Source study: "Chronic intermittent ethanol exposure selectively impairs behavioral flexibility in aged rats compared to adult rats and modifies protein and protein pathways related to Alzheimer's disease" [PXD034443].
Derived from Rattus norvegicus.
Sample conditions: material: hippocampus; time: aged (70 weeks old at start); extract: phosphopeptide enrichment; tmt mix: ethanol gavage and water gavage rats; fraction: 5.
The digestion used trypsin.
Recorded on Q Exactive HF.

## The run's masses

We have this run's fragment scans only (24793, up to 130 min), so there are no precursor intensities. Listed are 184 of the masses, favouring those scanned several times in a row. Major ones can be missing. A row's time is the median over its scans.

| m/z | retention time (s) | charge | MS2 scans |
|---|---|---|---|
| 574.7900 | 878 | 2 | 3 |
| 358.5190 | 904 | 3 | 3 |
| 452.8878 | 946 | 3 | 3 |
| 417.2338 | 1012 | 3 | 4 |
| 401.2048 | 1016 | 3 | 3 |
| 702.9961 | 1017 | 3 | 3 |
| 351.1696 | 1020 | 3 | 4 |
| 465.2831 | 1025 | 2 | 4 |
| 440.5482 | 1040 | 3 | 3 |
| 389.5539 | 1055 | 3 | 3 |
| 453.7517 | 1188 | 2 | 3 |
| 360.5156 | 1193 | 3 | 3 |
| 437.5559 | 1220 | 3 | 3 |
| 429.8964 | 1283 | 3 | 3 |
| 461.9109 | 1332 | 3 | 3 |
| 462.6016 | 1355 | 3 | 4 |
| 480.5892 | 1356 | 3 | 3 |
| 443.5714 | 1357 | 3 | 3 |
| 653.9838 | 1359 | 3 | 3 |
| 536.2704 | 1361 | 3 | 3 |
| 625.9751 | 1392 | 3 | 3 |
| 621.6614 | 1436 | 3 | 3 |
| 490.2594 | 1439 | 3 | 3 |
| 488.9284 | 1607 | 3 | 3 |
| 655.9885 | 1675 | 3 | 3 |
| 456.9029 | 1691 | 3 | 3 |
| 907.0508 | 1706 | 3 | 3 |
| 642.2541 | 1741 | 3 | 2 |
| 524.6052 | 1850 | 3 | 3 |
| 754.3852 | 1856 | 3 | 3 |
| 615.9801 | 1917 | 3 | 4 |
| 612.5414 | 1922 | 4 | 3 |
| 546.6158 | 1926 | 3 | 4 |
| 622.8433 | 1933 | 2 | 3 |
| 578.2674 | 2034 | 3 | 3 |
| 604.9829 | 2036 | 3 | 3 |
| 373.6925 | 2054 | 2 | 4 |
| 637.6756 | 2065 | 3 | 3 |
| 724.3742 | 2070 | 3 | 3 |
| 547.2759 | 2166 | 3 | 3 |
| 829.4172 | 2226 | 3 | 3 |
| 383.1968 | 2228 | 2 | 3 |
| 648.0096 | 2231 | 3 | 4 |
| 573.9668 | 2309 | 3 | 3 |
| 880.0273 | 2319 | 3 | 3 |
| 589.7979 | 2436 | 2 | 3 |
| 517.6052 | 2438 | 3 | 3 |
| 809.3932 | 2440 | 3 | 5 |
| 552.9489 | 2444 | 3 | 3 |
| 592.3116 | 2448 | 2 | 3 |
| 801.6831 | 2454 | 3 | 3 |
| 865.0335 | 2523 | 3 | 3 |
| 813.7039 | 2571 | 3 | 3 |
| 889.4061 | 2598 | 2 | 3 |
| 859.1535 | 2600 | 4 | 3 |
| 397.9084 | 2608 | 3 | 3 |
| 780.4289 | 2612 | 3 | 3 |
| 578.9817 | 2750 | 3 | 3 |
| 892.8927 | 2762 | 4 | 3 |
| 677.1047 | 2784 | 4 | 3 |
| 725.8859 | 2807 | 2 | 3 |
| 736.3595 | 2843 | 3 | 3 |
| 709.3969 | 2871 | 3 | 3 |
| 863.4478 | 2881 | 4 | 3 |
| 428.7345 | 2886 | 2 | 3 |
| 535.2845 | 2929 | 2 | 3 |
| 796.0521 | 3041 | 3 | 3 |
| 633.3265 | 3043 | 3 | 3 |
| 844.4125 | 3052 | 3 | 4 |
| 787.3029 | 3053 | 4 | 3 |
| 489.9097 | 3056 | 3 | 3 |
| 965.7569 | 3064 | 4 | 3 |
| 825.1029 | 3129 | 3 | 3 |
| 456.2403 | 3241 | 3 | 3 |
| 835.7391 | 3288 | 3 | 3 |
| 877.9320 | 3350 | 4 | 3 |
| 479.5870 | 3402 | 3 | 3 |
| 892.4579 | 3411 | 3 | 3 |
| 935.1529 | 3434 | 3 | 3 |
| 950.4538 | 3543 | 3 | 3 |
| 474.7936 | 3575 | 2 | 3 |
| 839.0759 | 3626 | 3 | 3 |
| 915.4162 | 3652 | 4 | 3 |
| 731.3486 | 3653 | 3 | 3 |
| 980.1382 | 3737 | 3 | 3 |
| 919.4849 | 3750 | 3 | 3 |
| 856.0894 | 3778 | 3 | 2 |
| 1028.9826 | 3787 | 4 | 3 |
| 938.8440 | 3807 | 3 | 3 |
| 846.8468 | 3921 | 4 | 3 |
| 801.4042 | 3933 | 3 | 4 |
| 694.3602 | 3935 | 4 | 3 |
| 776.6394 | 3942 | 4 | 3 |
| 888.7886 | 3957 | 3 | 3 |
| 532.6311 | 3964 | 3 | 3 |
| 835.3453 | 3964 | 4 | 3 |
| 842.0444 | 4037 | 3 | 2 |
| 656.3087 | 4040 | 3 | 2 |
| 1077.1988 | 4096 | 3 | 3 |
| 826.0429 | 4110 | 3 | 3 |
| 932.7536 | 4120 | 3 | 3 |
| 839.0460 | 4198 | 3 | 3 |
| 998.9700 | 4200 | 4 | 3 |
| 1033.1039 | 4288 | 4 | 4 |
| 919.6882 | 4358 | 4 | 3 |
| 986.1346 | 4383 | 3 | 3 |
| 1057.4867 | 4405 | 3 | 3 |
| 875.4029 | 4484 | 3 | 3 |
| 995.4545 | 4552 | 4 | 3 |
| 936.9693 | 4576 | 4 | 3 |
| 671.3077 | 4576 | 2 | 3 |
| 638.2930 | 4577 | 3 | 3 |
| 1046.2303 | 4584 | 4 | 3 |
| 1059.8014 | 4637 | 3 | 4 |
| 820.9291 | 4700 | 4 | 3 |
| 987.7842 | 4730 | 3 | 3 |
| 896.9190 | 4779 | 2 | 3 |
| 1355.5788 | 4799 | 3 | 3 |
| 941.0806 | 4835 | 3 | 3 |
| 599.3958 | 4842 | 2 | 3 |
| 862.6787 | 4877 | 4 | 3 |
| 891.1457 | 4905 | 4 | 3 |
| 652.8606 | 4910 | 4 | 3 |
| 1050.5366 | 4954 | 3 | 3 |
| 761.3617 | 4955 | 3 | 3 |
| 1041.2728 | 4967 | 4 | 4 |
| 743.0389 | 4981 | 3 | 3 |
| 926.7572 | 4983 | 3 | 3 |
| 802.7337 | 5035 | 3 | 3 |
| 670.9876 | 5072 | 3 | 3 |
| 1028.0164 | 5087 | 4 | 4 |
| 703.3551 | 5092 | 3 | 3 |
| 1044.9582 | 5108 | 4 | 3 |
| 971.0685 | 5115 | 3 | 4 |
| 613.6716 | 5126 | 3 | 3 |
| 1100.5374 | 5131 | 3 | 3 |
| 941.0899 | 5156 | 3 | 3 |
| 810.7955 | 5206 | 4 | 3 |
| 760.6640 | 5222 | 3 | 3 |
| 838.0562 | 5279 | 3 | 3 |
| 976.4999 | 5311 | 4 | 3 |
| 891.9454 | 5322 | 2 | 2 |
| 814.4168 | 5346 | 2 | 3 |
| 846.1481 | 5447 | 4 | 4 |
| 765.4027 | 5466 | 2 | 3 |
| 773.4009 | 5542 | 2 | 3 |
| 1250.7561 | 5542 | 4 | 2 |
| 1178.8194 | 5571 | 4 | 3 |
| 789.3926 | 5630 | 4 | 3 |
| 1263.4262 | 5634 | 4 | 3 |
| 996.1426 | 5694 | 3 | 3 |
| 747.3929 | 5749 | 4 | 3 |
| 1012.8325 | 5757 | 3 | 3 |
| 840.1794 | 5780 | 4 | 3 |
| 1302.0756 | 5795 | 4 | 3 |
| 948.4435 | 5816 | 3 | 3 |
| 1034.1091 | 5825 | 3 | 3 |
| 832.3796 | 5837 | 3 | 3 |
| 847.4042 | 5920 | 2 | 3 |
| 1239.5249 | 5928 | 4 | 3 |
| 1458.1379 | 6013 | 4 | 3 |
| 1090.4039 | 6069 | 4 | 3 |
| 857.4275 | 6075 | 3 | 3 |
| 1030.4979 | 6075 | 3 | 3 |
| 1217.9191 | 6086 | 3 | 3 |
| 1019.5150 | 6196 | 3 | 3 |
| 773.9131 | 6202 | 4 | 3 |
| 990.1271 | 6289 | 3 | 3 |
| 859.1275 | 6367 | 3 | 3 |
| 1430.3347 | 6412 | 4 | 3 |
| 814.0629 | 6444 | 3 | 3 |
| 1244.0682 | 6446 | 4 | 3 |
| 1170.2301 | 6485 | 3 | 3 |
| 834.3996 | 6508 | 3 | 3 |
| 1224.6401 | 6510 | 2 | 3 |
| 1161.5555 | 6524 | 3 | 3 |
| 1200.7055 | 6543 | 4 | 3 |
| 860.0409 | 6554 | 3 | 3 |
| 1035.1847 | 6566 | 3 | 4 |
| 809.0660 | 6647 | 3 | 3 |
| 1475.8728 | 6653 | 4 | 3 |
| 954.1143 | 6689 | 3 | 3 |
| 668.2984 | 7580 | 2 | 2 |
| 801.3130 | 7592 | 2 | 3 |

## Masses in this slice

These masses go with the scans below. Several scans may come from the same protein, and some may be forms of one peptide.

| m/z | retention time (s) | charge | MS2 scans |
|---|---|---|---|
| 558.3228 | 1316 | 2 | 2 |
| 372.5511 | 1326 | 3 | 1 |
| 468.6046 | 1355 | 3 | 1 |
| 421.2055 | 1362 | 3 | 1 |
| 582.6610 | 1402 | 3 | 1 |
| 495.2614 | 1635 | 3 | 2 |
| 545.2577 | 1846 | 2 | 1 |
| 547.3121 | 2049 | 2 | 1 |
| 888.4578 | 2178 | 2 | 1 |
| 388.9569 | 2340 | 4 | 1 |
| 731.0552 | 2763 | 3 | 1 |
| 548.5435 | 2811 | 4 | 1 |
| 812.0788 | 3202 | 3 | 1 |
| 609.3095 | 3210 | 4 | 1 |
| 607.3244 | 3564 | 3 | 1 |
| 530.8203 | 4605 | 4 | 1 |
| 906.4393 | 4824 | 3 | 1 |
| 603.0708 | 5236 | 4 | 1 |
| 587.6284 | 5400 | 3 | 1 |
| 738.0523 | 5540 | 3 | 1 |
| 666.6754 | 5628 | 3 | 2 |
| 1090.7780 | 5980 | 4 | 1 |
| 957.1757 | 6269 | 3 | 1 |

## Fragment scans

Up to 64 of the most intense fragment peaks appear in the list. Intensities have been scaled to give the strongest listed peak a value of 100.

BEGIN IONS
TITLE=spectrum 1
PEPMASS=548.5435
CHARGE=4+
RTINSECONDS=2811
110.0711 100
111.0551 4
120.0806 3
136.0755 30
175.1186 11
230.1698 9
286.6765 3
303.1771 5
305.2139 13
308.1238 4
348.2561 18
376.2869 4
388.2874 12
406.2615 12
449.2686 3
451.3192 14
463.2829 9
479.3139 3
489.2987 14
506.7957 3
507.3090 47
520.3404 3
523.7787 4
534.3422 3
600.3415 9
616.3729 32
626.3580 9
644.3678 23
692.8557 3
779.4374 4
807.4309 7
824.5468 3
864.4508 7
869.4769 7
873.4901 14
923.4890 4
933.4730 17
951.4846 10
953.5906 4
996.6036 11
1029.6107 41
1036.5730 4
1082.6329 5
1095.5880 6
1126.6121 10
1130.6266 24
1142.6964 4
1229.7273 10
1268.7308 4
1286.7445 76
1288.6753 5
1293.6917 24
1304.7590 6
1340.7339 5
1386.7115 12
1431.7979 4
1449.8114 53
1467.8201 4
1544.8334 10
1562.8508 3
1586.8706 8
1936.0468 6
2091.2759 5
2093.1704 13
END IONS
Identified fragments: 175.1186 (y(1) +R), 303.1771 (y(2) +Q), 406.2615 (b(1) +(tmtpro)-T), 507.3090 (b(2) +T), 644.3678 (b(3) +H), 807.4309 (b(4) +Y), 864.4508 (b(5) +G), 951.4846 (b(6) +S), 1029.6107 (y(6)-98), 1142.6964 (y(7)-98), 1229.7273 (y(8)-98), 1286.7445 (y(9)-98), 1449.8114 (y(10)-98), 1586.8706 (y(11)-98), 489.2987 (b(2)-18), 626.3580 (b(3)-18), 933.4730 (b(6)-18), 523.7787 (b(7)-18^2), 479.3139 (a(2)), 616.3729 (a(3)), 779.4374 (a(4)), 923.4890 (a(6)), 308.1238 (YGS internal), 110.0711 (imm H), 136.0755 (imm Y), 305.2139 (intact tag)
Leading candidate: (tmtpro)-TTHYGSLPQK(tmtpro)S(ph)QR 0.99
From: Myelin basic protein (Mbp, P02688)

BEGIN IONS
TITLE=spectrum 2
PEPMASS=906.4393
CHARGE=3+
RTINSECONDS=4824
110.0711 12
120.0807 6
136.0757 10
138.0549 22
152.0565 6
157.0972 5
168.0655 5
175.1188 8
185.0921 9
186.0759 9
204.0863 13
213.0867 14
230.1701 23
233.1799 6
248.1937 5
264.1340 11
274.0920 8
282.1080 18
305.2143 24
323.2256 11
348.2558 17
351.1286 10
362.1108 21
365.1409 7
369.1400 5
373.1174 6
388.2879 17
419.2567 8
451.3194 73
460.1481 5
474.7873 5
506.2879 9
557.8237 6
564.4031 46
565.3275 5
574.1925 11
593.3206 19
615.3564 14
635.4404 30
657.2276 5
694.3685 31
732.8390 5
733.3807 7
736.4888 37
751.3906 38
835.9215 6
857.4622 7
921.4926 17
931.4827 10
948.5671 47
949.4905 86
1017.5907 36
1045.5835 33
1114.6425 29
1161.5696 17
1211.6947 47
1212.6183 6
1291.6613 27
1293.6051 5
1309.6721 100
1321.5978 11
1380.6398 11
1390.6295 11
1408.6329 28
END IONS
Identified fragments: 451.3194 (y(1) +K(tmtpro)), 564.4031 (y(2) +L), 635.4404 (y(3) +A), 736.4888 (y(4) +T), 948.5671 (y(6) +PD), 474.7873 (y(6)^2), 1212.6183 (y(8) +PS(ph)), 1309.6721 (y(9) +P), 419.2567 (b(1) +(tmtpro)-N), 506.2879 (b(2) +S), 593.3206 (b(3) +S), 694.3685 (b(4) +T), 751.3906 (b(5) +G), 949.4905 (b(7) +PT), 1161.5696 (b(9) +PD), 1321.5978 (b(10) +C(cam)), 1408.6329 (b(11) +S), 1017.5907 (y(7)-98), 1114.6425 (y(8)-98), 557.8237 (y(8)-98^2), 1211.6947 (y(9)-98), 1291.6613 (y(9)-18), 835.9215 (y(13)-98^2), 733.3807 (b(5)-18), 931.4827 (b(7)-18), 1390.6295 (b(11)-18), 565.3275 (a(3)), 921.4926 (a(7)), 1293.6051 (a(10)), 1380.6398 (a(11)), 157.0972 (SP-28 internal), 185.0921 (SP internal), 213.0867 (PD internal), 362.1108 (PPS(ph) internal), 373.1174 (PDC(cam) internal), 460.1481 (PDC(cam)S internal), 574.1925 (PPS(ph)PD internal), 305.2143 (intact tag)
Leading candidate: (tmtpro)-NSSTGPTPDC(cam)SPPS(ph)PDTALK(tmtpro) 0.99
From: Ankyrin repeat and sterile alpha motif domain-containing protein 1B (Anks1b, P0C6S7)

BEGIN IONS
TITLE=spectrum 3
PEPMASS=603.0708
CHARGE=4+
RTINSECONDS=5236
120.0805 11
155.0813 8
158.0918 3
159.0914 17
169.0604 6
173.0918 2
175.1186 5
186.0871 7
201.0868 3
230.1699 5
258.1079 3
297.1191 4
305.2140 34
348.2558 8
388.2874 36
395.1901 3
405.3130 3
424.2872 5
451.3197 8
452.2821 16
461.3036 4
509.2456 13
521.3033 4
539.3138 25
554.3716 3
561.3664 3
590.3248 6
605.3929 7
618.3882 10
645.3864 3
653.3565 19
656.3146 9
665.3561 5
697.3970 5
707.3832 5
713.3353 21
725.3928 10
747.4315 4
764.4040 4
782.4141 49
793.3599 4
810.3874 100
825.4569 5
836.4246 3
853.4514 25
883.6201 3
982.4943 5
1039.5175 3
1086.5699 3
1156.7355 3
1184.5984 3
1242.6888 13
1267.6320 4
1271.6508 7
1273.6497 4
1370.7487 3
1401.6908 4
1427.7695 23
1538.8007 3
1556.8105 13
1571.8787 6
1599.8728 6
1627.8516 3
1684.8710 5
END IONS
Identified fragments: 175.1186 (y(1) +R), 509.2456 (y(5)), 656.3146 (y(6) +F), 713.3353 (y(7) +G), 810.3874 (y(8) +P), 1242.6888 (y(9) +K(tmtpro)), 1370.7487 (y(10) +Q), 1427.7695 (y(11) +G), 1556.8105 (y(12) +E), 1627.8516 (y(13) +A), 1684.8710 (y(14) +G), 452.2821 (b(1) +(tmtpro)-F), 539.3138 (b(2) +S), 725.3928 (b(3) +W), 782.4141 (b(4) +G), 853.4514 (b(5) +A), 982.4943 (b(6) +E), 1039.5175 (b(7) +G), 1599.8728 (b(9) +QK(tmtpro)), 158.0918 (y(1)-17), 793.3599 (y(8)-17), 1538.8007 (y(12)-18), 521.3033 (b(2)-18), 707.3832 (b(3)-18), 764.4040 (b(4)-18), 424.2872 (a(1)), 697.3970 (a(3)), 825.4569 (a(5)), 1571.8787 (a(9)), 155.0813 (PG internal), 173.0918 (AE-28 internal), 186.0871 (GQ internal), 201.0868 (AE internal), 258.1079 (GAE internal), 561.3664 (QK(tmtpro) internal), 618.3882 (GQK(tmtpro) internal), 747.4315 (EGQK(tmtpro) internal), 120.0805 (imm F), 159.0914 (imm W), 305.2140 (intact tag)
Leading candidate: (tmtpro)-FSWGAEGQK(tmtpro)PGFGYGGR 0.99
From: Myelin basic protein (Mbp, P02688)

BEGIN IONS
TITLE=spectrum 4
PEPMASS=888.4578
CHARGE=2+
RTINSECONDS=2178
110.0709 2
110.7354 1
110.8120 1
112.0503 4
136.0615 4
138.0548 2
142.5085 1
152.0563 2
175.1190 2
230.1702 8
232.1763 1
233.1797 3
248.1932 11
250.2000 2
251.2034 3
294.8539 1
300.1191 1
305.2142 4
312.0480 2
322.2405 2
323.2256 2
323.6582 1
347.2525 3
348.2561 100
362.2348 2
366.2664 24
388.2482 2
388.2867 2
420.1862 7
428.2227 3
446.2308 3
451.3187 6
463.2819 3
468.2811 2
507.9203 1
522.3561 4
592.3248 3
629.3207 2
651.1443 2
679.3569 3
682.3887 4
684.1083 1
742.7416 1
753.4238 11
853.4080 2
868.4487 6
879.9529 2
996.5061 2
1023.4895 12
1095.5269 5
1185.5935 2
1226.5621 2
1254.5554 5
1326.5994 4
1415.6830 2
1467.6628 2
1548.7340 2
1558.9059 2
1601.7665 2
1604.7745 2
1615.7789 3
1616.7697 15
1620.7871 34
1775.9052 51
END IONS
Identified fragments: 451.3187 (y(1) +K(tmtpro)), 522.3561 (y(2) +A), 682.3887 (y(3) +C(cam)), 753.4238 (y(4) +A), 868.4487 (y(5) +D), 996.5061 (y(6) +Q), 362.2348 (b(1) +(tmtpro)-G), 463.2819 (b(2) +T), 592.3248 (b(3) +E), 679.3569 (b(4) +S), 1023.4895 (b(7) +TQD), 1254.5554 (b(9) +AC(cam)), 1226.5621 (a(9)), 1775.9052 (precursor), 305.2142 (intact tag)
Leading candidate: (tmtpro)-GTESTQDAC(cam)AK(tmtpro) 0.99
From: Ankyrin repeat and sterile alpha motif domain-containing protein 1B (Anks1b, P0C6S7)

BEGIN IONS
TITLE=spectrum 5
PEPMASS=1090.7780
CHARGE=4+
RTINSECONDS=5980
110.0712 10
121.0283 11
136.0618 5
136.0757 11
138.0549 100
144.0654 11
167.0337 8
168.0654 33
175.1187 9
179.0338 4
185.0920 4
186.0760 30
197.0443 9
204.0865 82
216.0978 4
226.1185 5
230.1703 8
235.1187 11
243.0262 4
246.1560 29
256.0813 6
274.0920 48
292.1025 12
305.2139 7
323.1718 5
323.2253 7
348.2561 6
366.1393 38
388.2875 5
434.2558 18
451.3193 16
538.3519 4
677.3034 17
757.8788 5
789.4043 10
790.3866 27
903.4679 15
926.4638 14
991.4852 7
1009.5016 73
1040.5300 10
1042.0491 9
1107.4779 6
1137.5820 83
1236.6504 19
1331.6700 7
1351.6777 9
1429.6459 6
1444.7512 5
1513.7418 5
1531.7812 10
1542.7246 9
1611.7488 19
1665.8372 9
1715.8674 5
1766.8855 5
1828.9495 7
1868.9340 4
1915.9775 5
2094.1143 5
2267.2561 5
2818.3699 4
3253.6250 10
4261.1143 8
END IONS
Identified fragments: 175.1187 (y(1) +R), 246.1560 (y(2) +A), 677.3034 (y(6)), 790.3866 (y(7) +I), 903.4679 (y(8) +I), 1040.5300 (y(9) +H), 1137.5820 (y(10) +P), 1236.6504 (y(11) +V), 1351.6777 (y(12) +D), 1665.8372 (y(16)), 1766.8855 (y(17) +T), 2818.3699 (y(27)), 3253.6250 (y(31)), 434.2558 (b(1) +(tmtpro)-E), 789.4043 (b(5)), 926.4638 (b(6) +H), 1107.4779 (b(7) +T(ph)), 1429.6459 (b(10) +PPQ), 1542.7246 (b(11) +L), 1009.5016 (b(7)-98), 1331.6700 (b(10)-98), 1444.7512 (b(11)-98), 1531.7812 (b(12)-98), 1611.7488 (b(12)-18), 1715.8674 (b(14)-98), 1828.9495 (b(15)-98), 1915.9775 (b(16)-98), 1513.7418 (b(27)-98^2), 185.0920 (PS internal), 216.0978 (SQ internal), 226.1185 (PQ internal), 235.1187 (PH internal), 323.1718 (PPQ internal), 110.0712 (imm H), 136.0757 (imm Y), 305.2139 (intact tag)
Leading candidate: (tmtpro)-EPSGNHT(ph)PPQLSPSLSQSTYTTGGSLDVPHIIMQGDAR 0.99
From: Ankyrin repeat and sterile alpha motif domain-containing protein 1B (Anks1b, P0C6S7)

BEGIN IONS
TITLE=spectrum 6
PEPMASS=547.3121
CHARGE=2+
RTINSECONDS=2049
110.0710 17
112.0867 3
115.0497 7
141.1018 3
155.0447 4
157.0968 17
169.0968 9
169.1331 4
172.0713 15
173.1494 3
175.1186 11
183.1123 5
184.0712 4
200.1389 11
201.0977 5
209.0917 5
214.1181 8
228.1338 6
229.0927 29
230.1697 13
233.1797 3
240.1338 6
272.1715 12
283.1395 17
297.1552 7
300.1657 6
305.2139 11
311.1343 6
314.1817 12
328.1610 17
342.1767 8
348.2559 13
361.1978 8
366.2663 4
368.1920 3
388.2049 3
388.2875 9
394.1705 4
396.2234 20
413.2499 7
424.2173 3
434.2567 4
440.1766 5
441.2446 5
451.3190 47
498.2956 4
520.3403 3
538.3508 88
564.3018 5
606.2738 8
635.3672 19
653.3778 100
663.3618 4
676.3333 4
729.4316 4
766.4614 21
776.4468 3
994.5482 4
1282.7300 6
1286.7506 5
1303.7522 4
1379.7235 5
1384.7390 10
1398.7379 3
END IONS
Identified fragments: 451.3190 (y(1) +K(tmtpro)), 538.3508 (y(2) +S), 653.3778 (y(3) +D), 766.4614 (y(4) +L), 994.5482 (y(7) +GGN), 157.0968 (b(2) +VG), 214.1181 (b(3) +G), 328.1610 (b(4) +N), 441.2446 (b(5) +L), 520.3403 (y(2)-18), 635.3672 (y(3)-18), 311.1343 (b(4)-17), 424.2173 (b(5)-17), 300.1657 (a(4)), 413.2499 (a(5)), 115.0497 (GG internal), 172.0713 (GN internal), 200.1389 (NL-28 internal), 228.1338 (NL internal), 229.0927 (GGN internal), 342.1767 (GGNL internal), 305.2139 (intact tag)
Leading candidate: VGGNLDSK(tmtpro) 0.99
From: Glutamate receptor 2 (Gria2, P19491) (or a close relative)

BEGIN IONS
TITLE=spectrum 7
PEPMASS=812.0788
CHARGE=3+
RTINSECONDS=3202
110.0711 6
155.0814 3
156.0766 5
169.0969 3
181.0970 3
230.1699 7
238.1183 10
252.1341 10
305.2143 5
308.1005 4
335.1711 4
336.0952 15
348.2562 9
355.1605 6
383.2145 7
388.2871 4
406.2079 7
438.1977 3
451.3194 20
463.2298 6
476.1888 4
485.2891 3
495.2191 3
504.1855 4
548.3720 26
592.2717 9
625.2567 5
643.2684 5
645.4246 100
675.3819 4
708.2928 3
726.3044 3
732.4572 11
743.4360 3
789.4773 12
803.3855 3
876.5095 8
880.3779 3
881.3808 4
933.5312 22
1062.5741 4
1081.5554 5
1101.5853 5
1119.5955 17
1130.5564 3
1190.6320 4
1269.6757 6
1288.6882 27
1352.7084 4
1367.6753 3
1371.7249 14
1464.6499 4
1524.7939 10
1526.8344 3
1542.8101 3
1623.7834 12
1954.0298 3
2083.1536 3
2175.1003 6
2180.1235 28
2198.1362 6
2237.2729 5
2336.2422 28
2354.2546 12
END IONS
Identified fragments: 383.2145 (y(3) +HAR), 1130.5564 (b(15)^2), 1954.0298 (b(13)-98), 1081.5554 (b(15)-98^2), 110.0711 (imm H), 305.2143 (intact tag)
Leading candidate: (tmtpro)-HGSK(tmtpro)YLATAS(ph)TMDHAR 0.20 or (tmtpro)-HGSK(tmtpro)YLAT(ph)ASTMDHAR 0.10 or (tmtpro)-HGS(ph)K(tmtpro)YLATASTMDHAR 0.10 or (tmtpro)-HGSK(tmtpro)YLATAST(ph)MDHAR 0.10
Localization is not certain.
From: Myelin basic protein (Mbp, P02688), if the peptide is right

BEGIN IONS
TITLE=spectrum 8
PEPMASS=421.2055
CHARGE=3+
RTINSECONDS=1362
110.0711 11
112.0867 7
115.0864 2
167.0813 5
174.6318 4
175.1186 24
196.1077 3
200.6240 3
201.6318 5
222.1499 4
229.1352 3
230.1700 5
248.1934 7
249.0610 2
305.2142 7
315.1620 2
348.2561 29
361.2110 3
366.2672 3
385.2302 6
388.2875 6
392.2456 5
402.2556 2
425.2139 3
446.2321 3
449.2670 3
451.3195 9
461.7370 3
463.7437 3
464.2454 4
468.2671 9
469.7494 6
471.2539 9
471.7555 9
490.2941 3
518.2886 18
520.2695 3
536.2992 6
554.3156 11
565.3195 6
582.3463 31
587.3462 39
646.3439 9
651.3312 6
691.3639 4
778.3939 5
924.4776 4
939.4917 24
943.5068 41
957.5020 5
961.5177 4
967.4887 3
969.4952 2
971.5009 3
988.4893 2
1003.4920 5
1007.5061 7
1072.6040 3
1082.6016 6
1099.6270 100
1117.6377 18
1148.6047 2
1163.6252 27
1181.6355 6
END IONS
Identified fragments: 175.1186 (y(1) +R), 402.2556 (y(3) +AR), 201.6318 (y(3)^2), 646.3439 (y(5) +PM(ox)), 392.2456 (b(1) +(tmtpro)-S), 449.2670 (b(2) +G), 385.2302 (y(3)-17), 582.3463 (y(5)-64), 315.1620 (y(5)-17^2), 518.2886 (b(3)-98), 112.0867 (imm R-17), 305.2142 (intact tag)
Leading candidate: (tmtpro)-SGS(ph)PM(ox)ARR 0.90
From: Myelin basic protein (Mbp, P02688)

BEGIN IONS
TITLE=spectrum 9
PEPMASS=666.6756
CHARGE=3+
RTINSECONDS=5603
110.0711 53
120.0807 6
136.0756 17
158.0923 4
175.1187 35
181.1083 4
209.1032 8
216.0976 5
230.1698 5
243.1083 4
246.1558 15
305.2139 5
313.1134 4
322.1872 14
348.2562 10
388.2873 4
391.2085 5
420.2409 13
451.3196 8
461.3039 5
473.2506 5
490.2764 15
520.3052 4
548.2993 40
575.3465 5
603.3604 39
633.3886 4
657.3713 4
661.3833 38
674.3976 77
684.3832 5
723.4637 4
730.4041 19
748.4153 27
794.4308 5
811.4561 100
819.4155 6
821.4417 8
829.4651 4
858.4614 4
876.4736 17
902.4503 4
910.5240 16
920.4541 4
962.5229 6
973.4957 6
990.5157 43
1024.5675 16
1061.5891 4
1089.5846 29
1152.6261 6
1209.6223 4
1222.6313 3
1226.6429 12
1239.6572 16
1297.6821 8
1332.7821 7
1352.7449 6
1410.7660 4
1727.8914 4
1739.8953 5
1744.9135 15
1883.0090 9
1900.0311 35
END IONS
Identified fragments: 175.1187 (y(1) +R), 322.1872 (y(2) +F), 420.2409 (b(1) +(tmtpro)-D), 548.2993 (b(2) +Q), 661.3833 (b(3) +L), 748.4153 (b(4) +S), 876.4736 (b(5) +Q), 990.5157 (b(6) +N), 1089.5846 (b(7) +V), 1226.6429 (b(8) +H), 1297.6821 (b(9) +A), 1410.7660 (b(10) +L), 158.0923 (y(1)-17), 391.2085 (y(3)-98), 490.2764 (y(4)-98), 603.3604 (y(5)-98), 674.3976 (y(6)-98), 811.4561 (y(7)-98), 910.5240 (y(8)-98), 1024.5675 (y(9)-98), 1152.6261 (y(10)-98), 1239.6572 (y(11)-98), 1352.7449 (y(12)-98), 730.4041 (b(4)-18), 858.4614 (b(5)-18), 973.4957 (b(6)-17), 1209.6223 (b(8)-17), 520.3052 (a(2)), 633.3886 (a(3)), 962.5229 (a(6)), 1061.5891 (a(7)), 181.1083 (HA-28 internal), 209.1032 (HA internal), 216.0976 (SQ internal), 243.1083 (QN internal), 110.0711 (imm H), 120.0807 (imm F), 305.2139 (intact tag)
Leading candidate: (tmtpro)-DQLSQNVHALVS(ph)FR 0.99
From: SH2 domain containing 5 (Sh2d5, A0A096MJD8)

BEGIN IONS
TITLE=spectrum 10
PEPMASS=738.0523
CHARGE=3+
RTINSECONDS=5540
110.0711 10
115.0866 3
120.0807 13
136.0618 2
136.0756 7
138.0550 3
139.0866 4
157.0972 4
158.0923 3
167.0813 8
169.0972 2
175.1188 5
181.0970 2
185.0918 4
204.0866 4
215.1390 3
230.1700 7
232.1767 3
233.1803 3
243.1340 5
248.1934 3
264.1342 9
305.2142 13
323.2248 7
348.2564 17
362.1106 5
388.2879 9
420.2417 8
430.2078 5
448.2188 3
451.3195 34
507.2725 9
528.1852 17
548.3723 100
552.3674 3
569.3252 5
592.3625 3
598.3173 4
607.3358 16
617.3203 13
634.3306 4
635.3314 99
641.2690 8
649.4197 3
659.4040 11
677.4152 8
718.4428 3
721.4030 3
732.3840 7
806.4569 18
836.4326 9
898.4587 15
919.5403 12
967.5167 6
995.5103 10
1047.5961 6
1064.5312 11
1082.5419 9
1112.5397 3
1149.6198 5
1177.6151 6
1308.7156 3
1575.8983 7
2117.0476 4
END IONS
Identified fragments: 451.3195 (y(1) +K(tmtpro)), 548.3723 (y(2) +P), 677.4152 (y(3) +E), 806.4569 (y(4) +E), 919.5403 (y(5) +L), 420.2417 (b(1) +(tmtpro)-D), 507.2725 (b(2) +S), 635.3314 (b(3) +Q), 732.3840 (b(4) +P), 659.4040 (y(3)-18), 617.3203 (b(3)-18), 898.4587 (b(6)-98), 995.5103 (b(7)-98), 1082.5419 (b(8)-98), 1308.7156 (b(10)-98), 607.3358 (a(3)), 157.0972 (PS-28 internal), 167.0813 (PS-18 internal), 185.0918 (PS internal), 215.1390 (LE-28 internal), 243.1340 (LE internal), 362.1106 (PPS(ph) internal), 305.2142 (intact tag)
Leading candidate: (tmtpro)-DSQPPS(ph)PSLLEEPK(tmtpro) 0.95
From: Capping protein inhibiting regulator of actin dynamics (Cracd, A0ABK0LCY4)

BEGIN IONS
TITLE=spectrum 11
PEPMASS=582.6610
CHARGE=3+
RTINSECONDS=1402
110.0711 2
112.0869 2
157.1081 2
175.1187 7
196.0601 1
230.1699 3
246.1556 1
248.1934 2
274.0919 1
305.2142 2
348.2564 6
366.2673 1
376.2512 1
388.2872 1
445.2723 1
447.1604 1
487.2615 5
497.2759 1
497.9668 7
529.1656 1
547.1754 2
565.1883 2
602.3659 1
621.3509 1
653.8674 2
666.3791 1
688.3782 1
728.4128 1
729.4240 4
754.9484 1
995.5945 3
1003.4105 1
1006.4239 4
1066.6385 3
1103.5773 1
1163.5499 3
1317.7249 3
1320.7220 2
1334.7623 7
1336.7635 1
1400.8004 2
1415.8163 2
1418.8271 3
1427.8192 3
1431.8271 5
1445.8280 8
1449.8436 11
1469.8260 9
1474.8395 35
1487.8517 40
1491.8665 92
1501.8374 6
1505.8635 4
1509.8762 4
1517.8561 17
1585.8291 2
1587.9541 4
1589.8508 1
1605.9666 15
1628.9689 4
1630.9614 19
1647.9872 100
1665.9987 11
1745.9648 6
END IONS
Identified fragments: 175.1187 (y(1) +R), 487.2615 (y(4) +PSQ), 602.3659 (y(7)^2 +QK(tmtpro)R), 376.2512 (b(1) +(tmtpro)-A), 157.1081 (y(1)-18), 445.2723 (b(2)-98), 621.3509 (b(5)-18^2), 348.2564 (a(1)), 1745.9648 (precursor), 112.0869 (imm R-17), 305.2142 (intact tag)
Leading candidate: (tmtpro)-AS(ph)QK(tmtpro)RPSQR 0.90
From: Myelin basic protein (Mbp, P02688)

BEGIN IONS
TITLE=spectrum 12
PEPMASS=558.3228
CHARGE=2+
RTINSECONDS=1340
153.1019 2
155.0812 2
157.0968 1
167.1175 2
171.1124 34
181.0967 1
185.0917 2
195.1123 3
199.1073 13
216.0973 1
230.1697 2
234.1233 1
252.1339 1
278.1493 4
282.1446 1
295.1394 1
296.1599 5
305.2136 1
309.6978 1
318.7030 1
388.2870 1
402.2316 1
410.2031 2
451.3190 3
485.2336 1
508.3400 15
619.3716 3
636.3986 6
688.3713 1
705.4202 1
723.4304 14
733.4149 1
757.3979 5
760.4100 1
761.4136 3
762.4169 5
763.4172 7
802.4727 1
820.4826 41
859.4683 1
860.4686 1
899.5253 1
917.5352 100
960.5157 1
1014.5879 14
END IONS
Identified fragments: 451.3190 (y(1) +K(tmtpro)), 508.3400 (y(2) +G), 636.3986 (y(3) +Q), 723.4304 (y(4) +S), 820.4826 (y(5) +P), 917.5352 (y(6) +P), 1014.5879 (y(7) +P), 199.1073 (b(2) +TP), 296.1599 (b(3) +P), 619.3716 (y(3)-17), 705.4202 (y(4)-18), 802.4727 (y(5)-18), 402.2316 (y(5)-17^2), 899.5253 (y(6)-18), 181.0967 (b(2)-18), 278.1493 (b(3)-18), 171.1124 (a(2)), 157.0968 (PS-28 internal), 167.1175 (PP-28 internal), 185.0917 (PS internal), 195.1123 (PP internal), 216.0973 (SQ internal), 282.1446 (PPS internal), 410.2031 (PPSQ internal), 305.2136 (intact tag)
Leading candidate: TPPPSQGK(tmtpro) 0.99
From: Myelin basic protein (Mbp, P02688)

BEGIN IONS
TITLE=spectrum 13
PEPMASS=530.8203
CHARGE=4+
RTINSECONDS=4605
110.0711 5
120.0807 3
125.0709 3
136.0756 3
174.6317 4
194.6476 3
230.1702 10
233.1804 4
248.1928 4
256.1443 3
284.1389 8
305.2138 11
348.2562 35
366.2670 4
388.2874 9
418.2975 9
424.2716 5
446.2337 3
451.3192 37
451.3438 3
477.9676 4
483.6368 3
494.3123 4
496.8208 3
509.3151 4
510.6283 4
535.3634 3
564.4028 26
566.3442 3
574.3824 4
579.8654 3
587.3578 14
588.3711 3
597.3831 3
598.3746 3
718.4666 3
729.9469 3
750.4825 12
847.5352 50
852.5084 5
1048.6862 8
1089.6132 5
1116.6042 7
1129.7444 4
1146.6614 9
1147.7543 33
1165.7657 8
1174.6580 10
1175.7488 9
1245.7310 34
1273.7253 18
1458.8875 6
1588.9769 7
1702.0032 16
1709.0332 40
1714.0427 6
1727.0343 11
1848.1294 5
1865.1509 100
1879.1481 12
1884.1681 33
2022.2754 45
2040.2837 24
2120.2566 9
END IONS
Identified fragments: 451.3192 (y(1) +K(tmtpro)), 564.4028 (y(2) +L), 750.4825 (y(3) +W), 847.5352 (y(4) +P), 424.2716 (y(4)^2), 718.4666 (y(7)^2 +GK(tmtpro)V), 1174.6580 (b(5)), 1273.7253 (b(6) +V), 587.3578 (b(3)-98), 1175.7488 (b(6)-98), 1458.8875 (b(8)-98), 729.9469 (b(8)-98^2), 1146.6614 (a(5)), 1245.7310 (a(6)), 2120.2566 (precursor), 305.2138 (intact tag)
Leading candidate: (tmtpro)-RGS(ph)GK(tmtpro)VPWLK(tmtpro) 0.99
From: Myelin basic protein (Mbp, P02688)

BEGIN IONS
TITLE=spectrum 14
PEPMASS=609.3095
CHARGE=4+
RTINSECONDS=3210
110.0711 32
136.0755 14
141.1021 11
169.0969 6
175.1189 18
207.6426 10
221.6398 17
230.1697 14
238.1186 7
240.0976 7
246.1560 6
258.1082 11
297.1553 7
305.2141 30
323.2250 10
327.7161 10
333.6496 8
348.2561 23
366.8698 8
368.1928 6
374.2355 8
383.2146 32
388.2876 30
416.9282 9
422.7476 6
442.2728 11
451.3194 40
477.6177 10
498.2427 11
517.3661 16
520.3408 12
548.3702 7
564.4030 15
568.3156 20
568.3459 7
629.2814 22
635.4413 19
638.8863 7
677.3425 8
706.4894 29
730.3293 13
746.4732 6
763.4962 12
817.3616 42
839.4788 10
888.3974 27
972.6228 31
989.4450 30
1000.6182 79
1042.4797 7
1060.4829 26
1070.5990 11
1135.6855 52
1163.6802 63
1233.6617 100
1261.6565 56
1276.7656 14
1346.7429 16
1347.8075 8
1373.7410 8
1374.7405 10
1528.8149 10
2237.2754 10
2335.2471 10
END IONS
Identified fragments: 175.1189 (y(1) +R), 246.1560 (y(2) +A), 383.2146 (y(3) +H), 498.2427 (y(4) +D), 629.2814 (y(5) +M), 730.3293 (y(6) +T), 817.3616 (y(7) +S), 888.3974 (y(8) +A), 989.4450 (y(9) +T), 1060.4829 (y(10) +A), 442.2728 (b(1) +(tmtpro)-H), 221.6398 (b(1)^2), 333.6496 (b(3)^2 +GS(ph)), 366.8698 (b(4)^3 +K(tmtpro)), 1261.6565 (b(5) +Y), 1374.7405 (b(6) +L), 1042.4797 (y(10)-18), 568.3156 (b(3)-98), 1000.6182 (b(4)-98), 1163.6802 (b(5)-98), 1276.7656 (b(6)-98), 638.8863 (b(6)-98^2), 1347.8075 (b(7)-98), 1528.8149 (b(8)-18), 1233.6617 (a(5)), 1346.7429 (a(6)), 110.0711 (imm H), 136.0755 (imm Y), 305.2141 (intact tag)
Leading candidate: (tmtpro)-HGS(ph)K(tmtpro)YLATASTMDHAR 0.99
From: Myelin basic protein (Mbp, P02688)

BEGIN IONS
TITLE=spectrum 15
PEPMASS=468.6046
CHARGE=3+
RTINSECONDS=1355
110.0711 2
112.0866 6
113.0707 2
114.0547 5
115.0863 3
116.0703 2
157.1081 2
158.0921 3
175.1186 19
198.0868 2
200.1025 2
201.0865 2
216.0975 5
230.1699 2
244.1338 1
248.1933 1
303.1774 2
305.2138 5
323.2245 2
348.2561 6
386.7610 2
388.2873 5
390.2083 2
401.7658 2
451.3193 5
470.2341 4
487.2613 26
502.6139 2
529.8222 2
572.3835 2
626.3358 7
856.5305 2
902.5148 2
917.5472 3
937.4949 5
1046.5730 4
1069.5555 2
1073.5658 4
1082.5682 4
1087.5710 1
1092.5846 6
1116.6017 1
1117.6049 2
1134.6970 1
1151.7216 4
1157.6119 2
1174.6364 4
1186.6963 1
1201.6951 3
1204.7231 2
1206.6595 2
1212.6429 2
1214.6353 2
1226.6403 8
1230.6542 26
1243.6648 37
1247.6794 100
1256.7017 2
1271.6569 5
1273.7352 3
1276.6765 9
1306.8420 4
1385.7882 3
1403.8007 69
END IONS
Identified fragments: 175.1186 (y(1) +R), 303.1774 (y(2) +Q), 390.2083 (y(3) +S), 487.2613 (y(4) +P), 244.1338 (y(4)^2), 114.0547 (b(1) +(ac)-A), 201.0865 (b(2) +S), 917.5472 (b(5) +QK(tmtpro)R), 157.1081 (y(1)-18), 158.0921 (y(1)-17), 470.2341 (y(4)-17), 626.3358 (y(5)-17), 529.8222 (y(6)-17^2), 1186.6963 (y(7)-17), 1273.7352 (y(8)-17), 1403.8007 (precursor), 112.0866 (imm R-17), 305.2138 (intact tag)
Leading candidate: (ac)-ASQK(tmtpro)RPSQR 0.99
From: Myelin basic protein (Mbp, P02688)

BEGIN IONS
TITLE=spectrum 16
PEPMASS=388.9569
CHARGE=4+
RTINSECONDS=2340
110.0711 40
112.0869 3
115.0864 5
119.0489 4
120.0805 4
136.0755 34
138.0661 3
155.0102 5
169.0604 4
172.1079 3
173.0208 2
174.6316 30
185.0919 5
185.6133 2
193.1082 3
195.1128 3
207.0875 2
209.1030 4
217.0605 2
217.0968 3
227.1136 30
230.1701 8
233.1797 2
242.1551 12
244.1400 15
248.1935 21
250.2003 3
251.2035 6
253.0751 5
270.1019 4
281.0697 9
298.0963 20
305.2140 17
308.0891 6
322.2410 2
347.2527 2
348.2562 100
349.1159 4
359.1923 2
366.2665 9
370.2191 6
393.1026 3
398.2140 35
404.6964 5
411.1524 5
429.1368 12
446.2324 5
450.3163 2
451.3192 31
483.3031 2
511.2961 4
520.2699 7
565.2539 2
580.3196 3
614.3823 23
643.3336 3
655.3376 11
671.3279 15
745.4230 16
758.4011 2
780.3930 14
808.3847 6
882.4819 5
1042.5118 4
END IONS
Identified fragments: 451.3192 (y(1) +K(tmtpro)), 614.3823 (y(2) +Y), 745.4230 (y(3) +M), 882.4819 (y(4) +H), 1042.5118 (y(5) +C(cam)), 655.3376 (y(8)^2 +PGL), 244.1400 (b(2) +SR), 398.2140 (b(4) +PG), 511.2961 (b(5) +L), 671.3279 (b(6) +C(cam)), 808.3847 (b(7) +H), 404.6964 (b(7)^2), 227.1136 (b(2)-17), 370.2191 (a(4)), 483.3031 (a(5)), 643.3336 (a(6)), 780.3930 (a(7)), 270.1019 (C(cam)H-28 internal), 298.0963 (C(cam)H internal), 429.1368 (C(cam)HM internal), 565.2539 (PGLC(cam)H internal), 110.0711 (imm H), 112.0869 (imm R-17), 136.0755 (imm Y), 305.2140 (intact tag)
Leading candidate: SRPGLC(cam)HMYK(tmtpro) 0.99
From: Myelin basic protein (Mbp, P02688)

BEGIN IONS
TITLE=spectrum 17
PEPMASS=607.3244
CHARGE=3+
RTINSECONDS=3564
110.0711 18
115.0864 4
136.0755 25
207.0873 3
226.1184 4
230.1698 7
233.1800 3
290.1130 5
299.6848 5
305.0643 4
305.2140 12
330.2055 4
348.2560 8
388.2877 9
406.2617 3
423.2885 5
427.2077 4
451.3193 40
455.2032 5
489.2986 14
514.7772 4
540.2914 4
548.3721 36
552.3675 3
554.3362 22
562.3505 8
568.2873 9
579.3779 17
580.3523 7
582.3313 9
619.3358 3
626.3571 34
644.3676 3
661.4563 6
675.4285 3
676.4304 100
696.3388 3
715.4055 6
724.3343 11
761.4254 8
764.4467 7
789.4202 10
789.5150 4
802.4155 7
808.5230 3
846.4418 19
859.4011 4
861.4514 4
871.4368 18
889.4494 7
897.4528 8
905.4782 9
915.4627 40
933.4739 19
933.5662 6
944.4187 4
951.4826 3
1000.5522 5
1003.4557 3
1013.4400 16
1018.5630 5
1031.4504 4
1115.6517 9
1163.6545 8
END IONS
Identified fragments: 451.3193 (y(1) +K(tmtpro)), 579.3779 (y(2) +Q), 676.4304 (y(3) +P), 789.5150 (y(4) +L), 933.5662 (y(6) +GS), 406.2617 (b(1) +(tmtpro)-T), 724.3343 (b(3) +T(ph)H), 944.4187 (b(5) +YG), 1031.4504 (b(6) +S), 562.3505 (y(2)-17), 330.2055 (y(3)-17^2), 489.2986 (b(2)-98), 626.3571 (b(3)-98), 789.4202 (b(4)-98), 846.4418 (b(5)-98), 933.4739 (b(6)-98), 1013.4400 (b(6)-18), 696.3388 (a(3)), 1003.4557 (a(6)), 226.1184 (PQ internal), 110.0711 (imm H), 136.0755 (imm Y), 305.2140 (intact tag)
Leading candidate: (tmtpro)-TT(ph)HYGSLPQK(tmtpro) 0.98
From: Myelin basic protein (Mbp, P02688)

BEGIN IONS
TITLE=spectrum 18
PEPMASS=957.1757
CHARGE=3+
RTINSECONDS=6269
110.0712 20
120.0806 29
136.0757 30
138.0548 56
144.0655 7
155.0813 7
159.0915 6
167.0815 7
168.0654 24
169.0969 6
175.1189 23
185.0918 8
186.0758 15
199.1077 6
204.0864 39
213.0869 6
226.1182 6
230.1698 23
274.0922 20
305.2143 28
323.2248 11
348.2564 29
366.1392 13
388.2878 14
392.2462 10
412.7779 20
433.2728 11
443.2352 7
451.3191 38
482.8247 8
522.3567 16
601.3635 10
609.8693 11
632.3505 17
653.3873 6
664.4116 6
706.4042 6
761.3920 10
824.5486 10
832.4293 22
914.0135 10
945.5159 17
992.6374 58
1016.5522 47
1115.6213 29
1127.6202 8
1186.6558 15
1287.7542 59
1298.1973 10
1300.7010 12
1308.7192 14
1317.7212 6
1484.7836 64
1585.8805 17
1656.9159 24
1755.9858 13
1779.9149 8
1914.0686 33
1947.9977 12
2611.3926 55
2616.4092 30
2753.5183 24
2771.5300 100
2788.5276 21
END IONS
Identified fragments: 175.1189 (y(1) +R), 632.3505 (y(5)), 761.3920 (y(6) +E), 832.4293 (y(7) +A), 945.5159 (y(8) +L), 1016.5522 (y(9) +A), 1115.6213 (y(10) +V), 1186.6558 (y(11) +A), 1300.7010 (y(12) +N), 1484.7836 (y(14) +PS), 392.2462 (b(1) +(tmtpro)-S), 824.5486 (b(2) +K(tmtpro)), 412.7779 (b(2)^2), 992.6374 (b(4) +PA), 609.8693 (b(6)^2 +PE), 1779.9149 (y(17)-98), 1947.9977 (y(19)-98), 1287.7542 (b(7)-98), 1585.8805 (b(10)-98), 1656.9159 (b(11)-98), 1755.9858 (b(12)-98), 914.0135 (b(13)-98^2), 159.0915 (imm W), 305.2143 (intact tag)
Leading candidate: (tmtpro)-SK(tmtpro)PAPES(ph)PSNAVALAEWASIR 0.95 or (tmtpro)-SK(tmtpro)PAPESPS(ph)NAVALAEWASIR 0.05
Localization is not certain.
From: Capping protein inhibiting regulator of actin dynamics (Cracd, A0ABK0LCY4)

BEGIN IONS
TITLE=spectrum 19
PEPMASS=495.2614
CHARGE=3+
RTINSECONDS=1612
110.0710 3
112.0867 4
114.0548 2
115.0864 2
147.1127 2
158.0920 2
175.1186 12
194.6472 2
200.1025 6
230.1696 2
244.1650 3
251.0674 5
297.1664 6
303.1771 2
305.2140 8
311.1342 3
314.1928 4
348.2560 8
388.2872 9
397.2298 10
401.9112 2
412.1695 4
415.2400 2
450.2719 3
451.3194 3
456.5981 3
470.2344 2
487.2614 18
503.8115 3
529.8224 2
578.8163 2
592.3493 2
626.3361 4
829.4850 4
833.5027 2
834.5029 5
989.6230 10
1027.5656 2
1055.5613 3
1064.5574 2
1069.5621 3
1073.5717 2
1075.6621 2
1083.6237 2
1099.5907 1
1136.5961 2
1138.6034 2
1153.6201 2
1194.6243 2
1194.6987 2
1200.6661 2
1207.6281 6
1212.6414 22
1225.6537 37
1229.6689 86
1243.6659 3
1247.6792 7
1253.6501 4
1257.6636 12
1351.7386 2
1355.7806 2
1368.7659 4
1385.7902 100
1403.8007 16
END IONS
Relative to scan 15, the neutral mass is about 79.97 Da heavier. The peaks in common include scan 15's b(1), y(1), y(2) and y(4).
Identified fragments: 175.1186 (y(1) +R), 303.1771 (y(2) +Q), 487.2614 (y(4) +PS), 1075.6621 (y(6) +K(tmtpro)R), 401.9112 (y(7)^3 +Q), 114.0548 (b(1) +(ac)-A), 158.0920 (y(1)-17), 470.2344 (y(4)-17), 626.3361 (y(5)-17), 529.8224 (y(6)-17^2), 311.1342 (b(3)-98), 450.2719 (b(5)-98^2), 1083.6237 (b(7)-98), 112.0867 (imm R-17), 305.2140 (intact tag)
Leading candidate: (ac)-AS(ph)QK(tmtpro)RPSQR 0.90
From: Myelin basic protein (Mbp, P02688)

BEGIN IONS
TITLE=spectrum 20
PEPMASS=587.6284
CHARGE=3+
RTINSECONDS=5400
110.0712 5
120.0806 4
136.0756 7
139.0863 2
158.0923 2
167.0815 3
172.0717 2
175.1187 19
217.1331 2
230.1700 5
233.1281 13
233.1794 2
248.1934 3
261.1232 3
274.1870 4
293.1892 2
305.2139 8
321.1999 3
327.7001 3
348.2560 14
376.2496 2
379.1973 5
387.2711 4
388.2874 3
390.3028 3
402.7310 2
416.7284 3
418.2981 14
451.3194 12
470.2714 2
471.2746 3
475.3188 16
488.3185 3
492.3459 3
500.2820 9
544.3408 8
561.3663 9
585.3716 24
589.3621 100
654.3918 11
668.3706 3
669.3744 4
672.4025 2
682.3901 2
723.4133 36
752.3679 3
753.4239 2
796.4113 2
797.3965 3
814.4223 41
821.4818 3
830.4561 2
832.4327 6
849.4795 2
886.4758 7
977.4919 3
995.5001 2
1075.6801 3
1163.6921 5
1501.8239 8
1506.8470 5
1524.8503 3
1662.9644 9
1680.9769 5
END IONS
Identified fragments: 175.1187 (y(1) +R), 274.1870 (y(2) +V), 387.2711 (y(3) +L), 488.3185 (y(4) +T), 585.3716 (y(5) +P), 293.1892 (y(5)^2), 752.3679 (y(6) +S(ph)), 418.2981 (b(1) +(tmtpro)-L), 475.3188 (b(2) +G), 589.3621 (b(3) +N), 849.4795 (b(5) +PY), 158.0923 (y(1)-17), 654.3918 (y(6)-98), 327.7001 (y(6)-98^2), 814.4223 (y(7)-98), 977.4919 (y(8)-98), 390.3028 (a(1)), 561.3663 (a(3)), 821.4818 (a(5)), 172.0717 (GN internal), 233.1281 (PY-28 internal), 261.1232 (PY internal), 136.0756 (imm Y), 305.2139 (intact tag)
Leading candidate: (tmtpro)-LGNPYC(cam)S(ph)PTLVR 0.99
From: SH2 domain containing 5 (Sh2d5, A0A096MJD8)

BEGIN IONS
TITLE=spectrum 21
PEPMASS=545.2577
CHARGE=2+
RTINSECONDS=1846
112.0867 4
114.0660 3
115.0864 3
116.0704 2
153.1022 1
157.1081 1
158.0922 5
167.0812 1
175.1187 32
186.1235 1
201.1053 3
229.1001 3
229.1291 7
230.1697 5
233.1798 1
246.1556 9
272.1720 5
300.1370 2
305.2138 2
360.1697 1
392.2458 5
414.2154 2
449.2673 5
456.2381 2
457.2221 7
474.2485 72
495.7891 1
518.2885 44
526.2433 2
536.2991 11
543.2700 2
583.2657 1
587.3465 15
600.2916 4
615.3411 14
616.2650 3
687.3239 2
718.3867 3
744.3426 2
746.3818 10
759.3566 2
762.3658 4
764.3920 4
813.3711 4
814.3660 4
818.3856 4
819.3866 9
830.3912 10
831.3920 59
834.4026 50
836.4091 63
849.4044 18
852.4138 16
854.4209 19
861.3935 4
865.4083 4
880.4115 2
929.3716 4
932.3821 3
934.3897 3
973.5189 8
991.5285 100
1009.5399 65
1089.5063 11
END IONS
Relative to scan 8, the neutral mass is about 172.09 Da lighter. Recurring here: scan 8's b(1), b(2) and y(1). Moved by the same mass: that scan's y(5) to 474.2485 (y(4) here).
Identified fragments: 175.1187 (y(1) +R), 246.1556 (y(2) +A), 474.2485 (y(4) +PM), 392.2458 (b(1) +(tmtpro)-S), 449.2673 (b(2) +G), 616.2650 (b(3) +S(ph)), 157.1081 (y(1)-18), 158.0922 (y(1)-17), 229.1291 (y(2)-17), 360.1697 (y(3)-17), 456.2381 (y(4)-18), 457.2221 (y(4)-17), 543.2700 (y(5)-98), 600.2916 (y(6)-98), 518.2885 (b(3)-98), 615.3411 (b(4)-98), 746.3818 (b(5)-98), 1089.5063 (precursor), 300.1370 (PMA internal), 112.0867 (imm R-17), 305.2138 (intact tag)
Leading candidate: (tmtpro)-SGS(ph)PMAR 0.99
From: Myelin basic protein (Mbp, P02688)

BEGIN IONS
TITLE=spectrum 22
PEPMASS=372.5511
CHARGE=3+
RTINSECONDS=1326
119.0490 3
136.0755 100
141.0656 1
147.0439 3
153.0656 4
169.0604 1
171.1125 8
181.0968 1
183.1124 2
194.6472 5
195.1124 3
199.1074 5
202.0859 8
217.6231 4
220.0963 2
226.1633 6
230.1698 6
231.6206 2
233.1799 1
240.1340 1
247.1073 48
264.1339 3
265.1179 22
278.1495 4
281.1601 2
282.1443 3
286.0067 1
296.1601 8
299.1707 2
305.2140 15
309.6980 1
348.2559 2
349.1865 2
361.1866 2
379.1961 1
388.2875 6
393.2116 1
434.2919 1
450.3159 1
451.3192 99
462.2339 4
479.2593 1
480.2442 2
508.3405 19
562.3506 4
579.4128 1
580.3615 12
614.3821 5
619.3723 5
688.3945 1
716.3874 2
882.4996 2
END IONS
Same neutral mass as scan 12, in a different charge state and at about the same time. Shared peaks include scan 12's b(2), b(3), y(1) and y(2).
Identified fragments: 451.3192 (y(1) +K(tmtpro)), 226.1633 (y(1)^2), 508.3405 (y(2) +G), 199.1074 (b(2) +TP), 296.1601 (b(3) +P), 393.2116 (b(4) +P), 480.2442 (b(5) +S), 434.2919 (y(1)-17), 619.3723 (y(3)-17), 181.0968 (b(2)-18), 278.1495 (b(3)-18), 462.2339 (b(5)-18), 171.1125 (a(2)), 264.1339 (PPS-18 internal), 282.1443 (PPS internal), 379.1961 (PPPS internal), 305.2140 (intact tag)
Leading candidate: TPPPSQGK(tmtpro) 0.99
From: Myelin basic protein (Mbp, P02688)

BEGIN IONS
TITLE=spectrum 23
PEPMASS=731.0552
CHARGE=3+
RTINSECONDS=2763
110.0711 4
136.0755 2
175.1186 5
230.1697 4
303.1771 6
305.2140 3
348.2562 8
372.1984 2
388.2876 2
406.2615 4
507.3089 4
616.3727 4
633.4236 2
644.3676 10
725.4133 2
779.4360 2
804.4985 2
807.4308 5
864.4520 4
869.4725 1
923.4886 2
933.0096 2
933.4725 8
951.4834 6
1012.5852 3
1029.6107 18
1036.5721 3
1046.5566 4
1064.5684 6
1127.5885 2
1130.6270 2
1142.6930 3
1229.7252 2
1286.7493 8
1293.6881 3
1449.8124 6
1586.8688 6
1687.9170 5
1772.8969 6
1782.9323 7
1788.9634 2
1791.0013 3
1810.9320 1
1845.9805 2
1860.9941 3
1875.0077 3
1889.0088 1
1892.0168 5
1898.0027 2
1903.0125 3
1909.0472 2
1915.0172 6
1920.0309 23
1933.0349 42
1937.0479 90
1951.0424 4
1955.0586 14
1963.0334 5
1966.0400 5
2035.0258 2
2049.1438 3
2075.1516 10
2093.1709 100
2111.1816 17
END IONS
The same neutral mass as scan 1, at another charge. Shared peaks include that scan's b(1), b(2), b(3), b(4), b(5), b(6), y(1) and y(2).
Identified fragments: 175.1186 (y(1) +R), 303.1771 (y(2) +Q), 1127.5885 (y(6)), 406.2615 (b(1) +(tmtpro)-T), 507.3089 (b(2) +T), 644.3676 (b(3) +H), 807.4308 (b(4) +Y), 864.4520 (b(5) +G), 951.4834 (b(6) +S), 1064.5684 (b(7) +L), 372.1984 (y(3)-98), 804.4985 (y(4)-98), 1029.6107 (y(6)-98), 1142.6930 (y(7)-98), 1229.7252 (y(8)-98), 1286.7493 (y(9)-98), 1449.8124 (y(10)-98), 725.4133 (y(10)-98^2), 1586.8688 (y(11)-98), 1687.9170 (y(12)-98), 933.4725 (b(6)-18), 1046.5566 (b(7)-18), 1791.0013 (b(11)-98), 616.3727 (a(3)), 779.4360 (a(4)), 923.4886 (a(6)), 1036.5721 (a(7)), 110.0711 (imm H), 136.0755 (imm Y), 305.2140 (intact tag)
Leading candidate: (tmtpro)-TTHYGSLPQK(tmtpro)S(ph)QR 0.99
From: Myelin basic protein (Mbp, P02688)

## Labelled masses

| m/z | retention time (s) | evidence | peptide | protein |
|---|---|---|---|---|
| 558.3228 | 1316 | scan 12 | TPPPSQGK(tmtpro) | Mbp |
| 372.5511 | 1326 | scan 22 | TPPPSQGK(tmtpro) | Mbp |
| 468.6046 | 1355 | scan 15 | (ac)-ASQK(tmtpro)RPSQR | Mbp |
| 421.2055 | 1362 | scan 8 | (tmtpro)-SGS(ph)PM(ox)ARR | Mbp |
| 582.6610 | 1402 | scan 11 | (tmtpro)-AS(ph)QK(tmtpro)RPSQR | Mbp |
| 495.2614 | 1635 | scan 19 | (ac)-AS(ph)QK(tmtpro)RPSQR | Mbp |
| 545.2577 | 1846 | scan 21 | (tmtpro)-SGS(ph)PMAR | Mbp |
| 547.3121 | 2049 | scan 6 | VGGNLDSK(tmtpro) | Gria2 (or a close relative) |
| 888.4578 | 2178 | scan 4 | (tmtpro)-GTESTQDAC(cam)AK(tmtpro) | Anks1b |
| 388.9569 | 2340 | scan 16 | SRPGLC(cam)HMYK(tmtpro) | Mbp |
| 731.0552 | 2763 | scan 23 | (tmtpro)-TTHYGSLPQK(tmtpro)S(ph)QR | Mbp |
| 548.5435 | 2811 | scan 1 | (tmtpro)-TTHYGSLPQK(tmtpro)S(ph)QR | Mbp |
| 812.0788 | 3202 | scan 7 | (tmtpro)-HGSK(tmtpro)YLATAS(ph)TMDHAR (only a guess) | Mbp, if the peptide is right |
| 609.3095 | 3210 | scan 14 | (tmtpro)-HGS(ph)K(tmtpro)YLATASTMDHAR | Mbp |
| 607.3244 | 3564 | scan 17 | (tmtpro)-TT(ph)HYGSLPQK(tmtpro) | Mbp |
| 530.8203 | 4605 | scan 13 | (tmtpro)-RGS(ph)GK(tmtpro)VPWLK(tmtpro) | Mbp |
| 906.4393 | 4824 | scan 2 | (tmtpro)-NSSTGPTPDC(cam)SPPS(ph)PDTALK(tmtpro) | Anks1b |
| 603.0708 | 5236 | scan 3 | (tmtpro)-FSWGAEGQK(tmtpro)PGFGYGGR | Mbp |
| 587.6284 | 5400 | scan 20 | (tmtpro)-LGNPYC(cam)S(ph)PTLVR | Sh2d5 |
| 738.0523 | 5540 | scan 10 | (tmtpro)-DSQPPS(ph)PSLLEEPK(tmtpro) | Cracd |
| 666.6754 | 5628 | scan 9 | (tmtpro)-DQLSQNVHALVS(ph)FR | Sh2d5 |
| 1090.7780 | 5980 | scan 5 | (tmtpro)-EPSGNHT(ph)PPQLSPSLSQSTYTTGGSLDVPHIIMQGDAR | Anks1b |
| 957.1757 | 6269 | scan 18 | (tmtpro)-SK(tmtpro)PAPES(ph)PSNAVALAEWASIR (site uncertain) | Cracd |

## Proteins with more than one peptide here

- Scans 1, 3, 8, 11, 12, 13, 14, 15, 16, 17, 19, 21, 22 and 23: 10 peptides of Myelin basic protein (Mbp, P02688). These scans cover residues 2-26, 55-64, 76-85, 91-103, 122-129, 138-154 and 188-195 of its 195 residues. Scan 7 may belong here too.
- Scans 2, 4 and 5: 3 peptides of Ankyrin repeat and sterile alpha motif domain-containing protein 1B (Anks1b, P0C6S7). These scans cover residues 498-517, 963-1000 and 1077-1087 of its 1260 residues.
- Scans 9 and 20: 2 peptides of SH2 domain containing 5 (Sh2d5, A0A096MJD8). These scans cover residues 245-258 and 287-298 of its 485 residues.
- Scans 10 and 18: 2 peptides of Capping protein inhibiting regulator of actin dynamics (Cracd, A0ABK0LCY4). These scans cover residues 758-778 and 1116-1129 of its 1336 residues.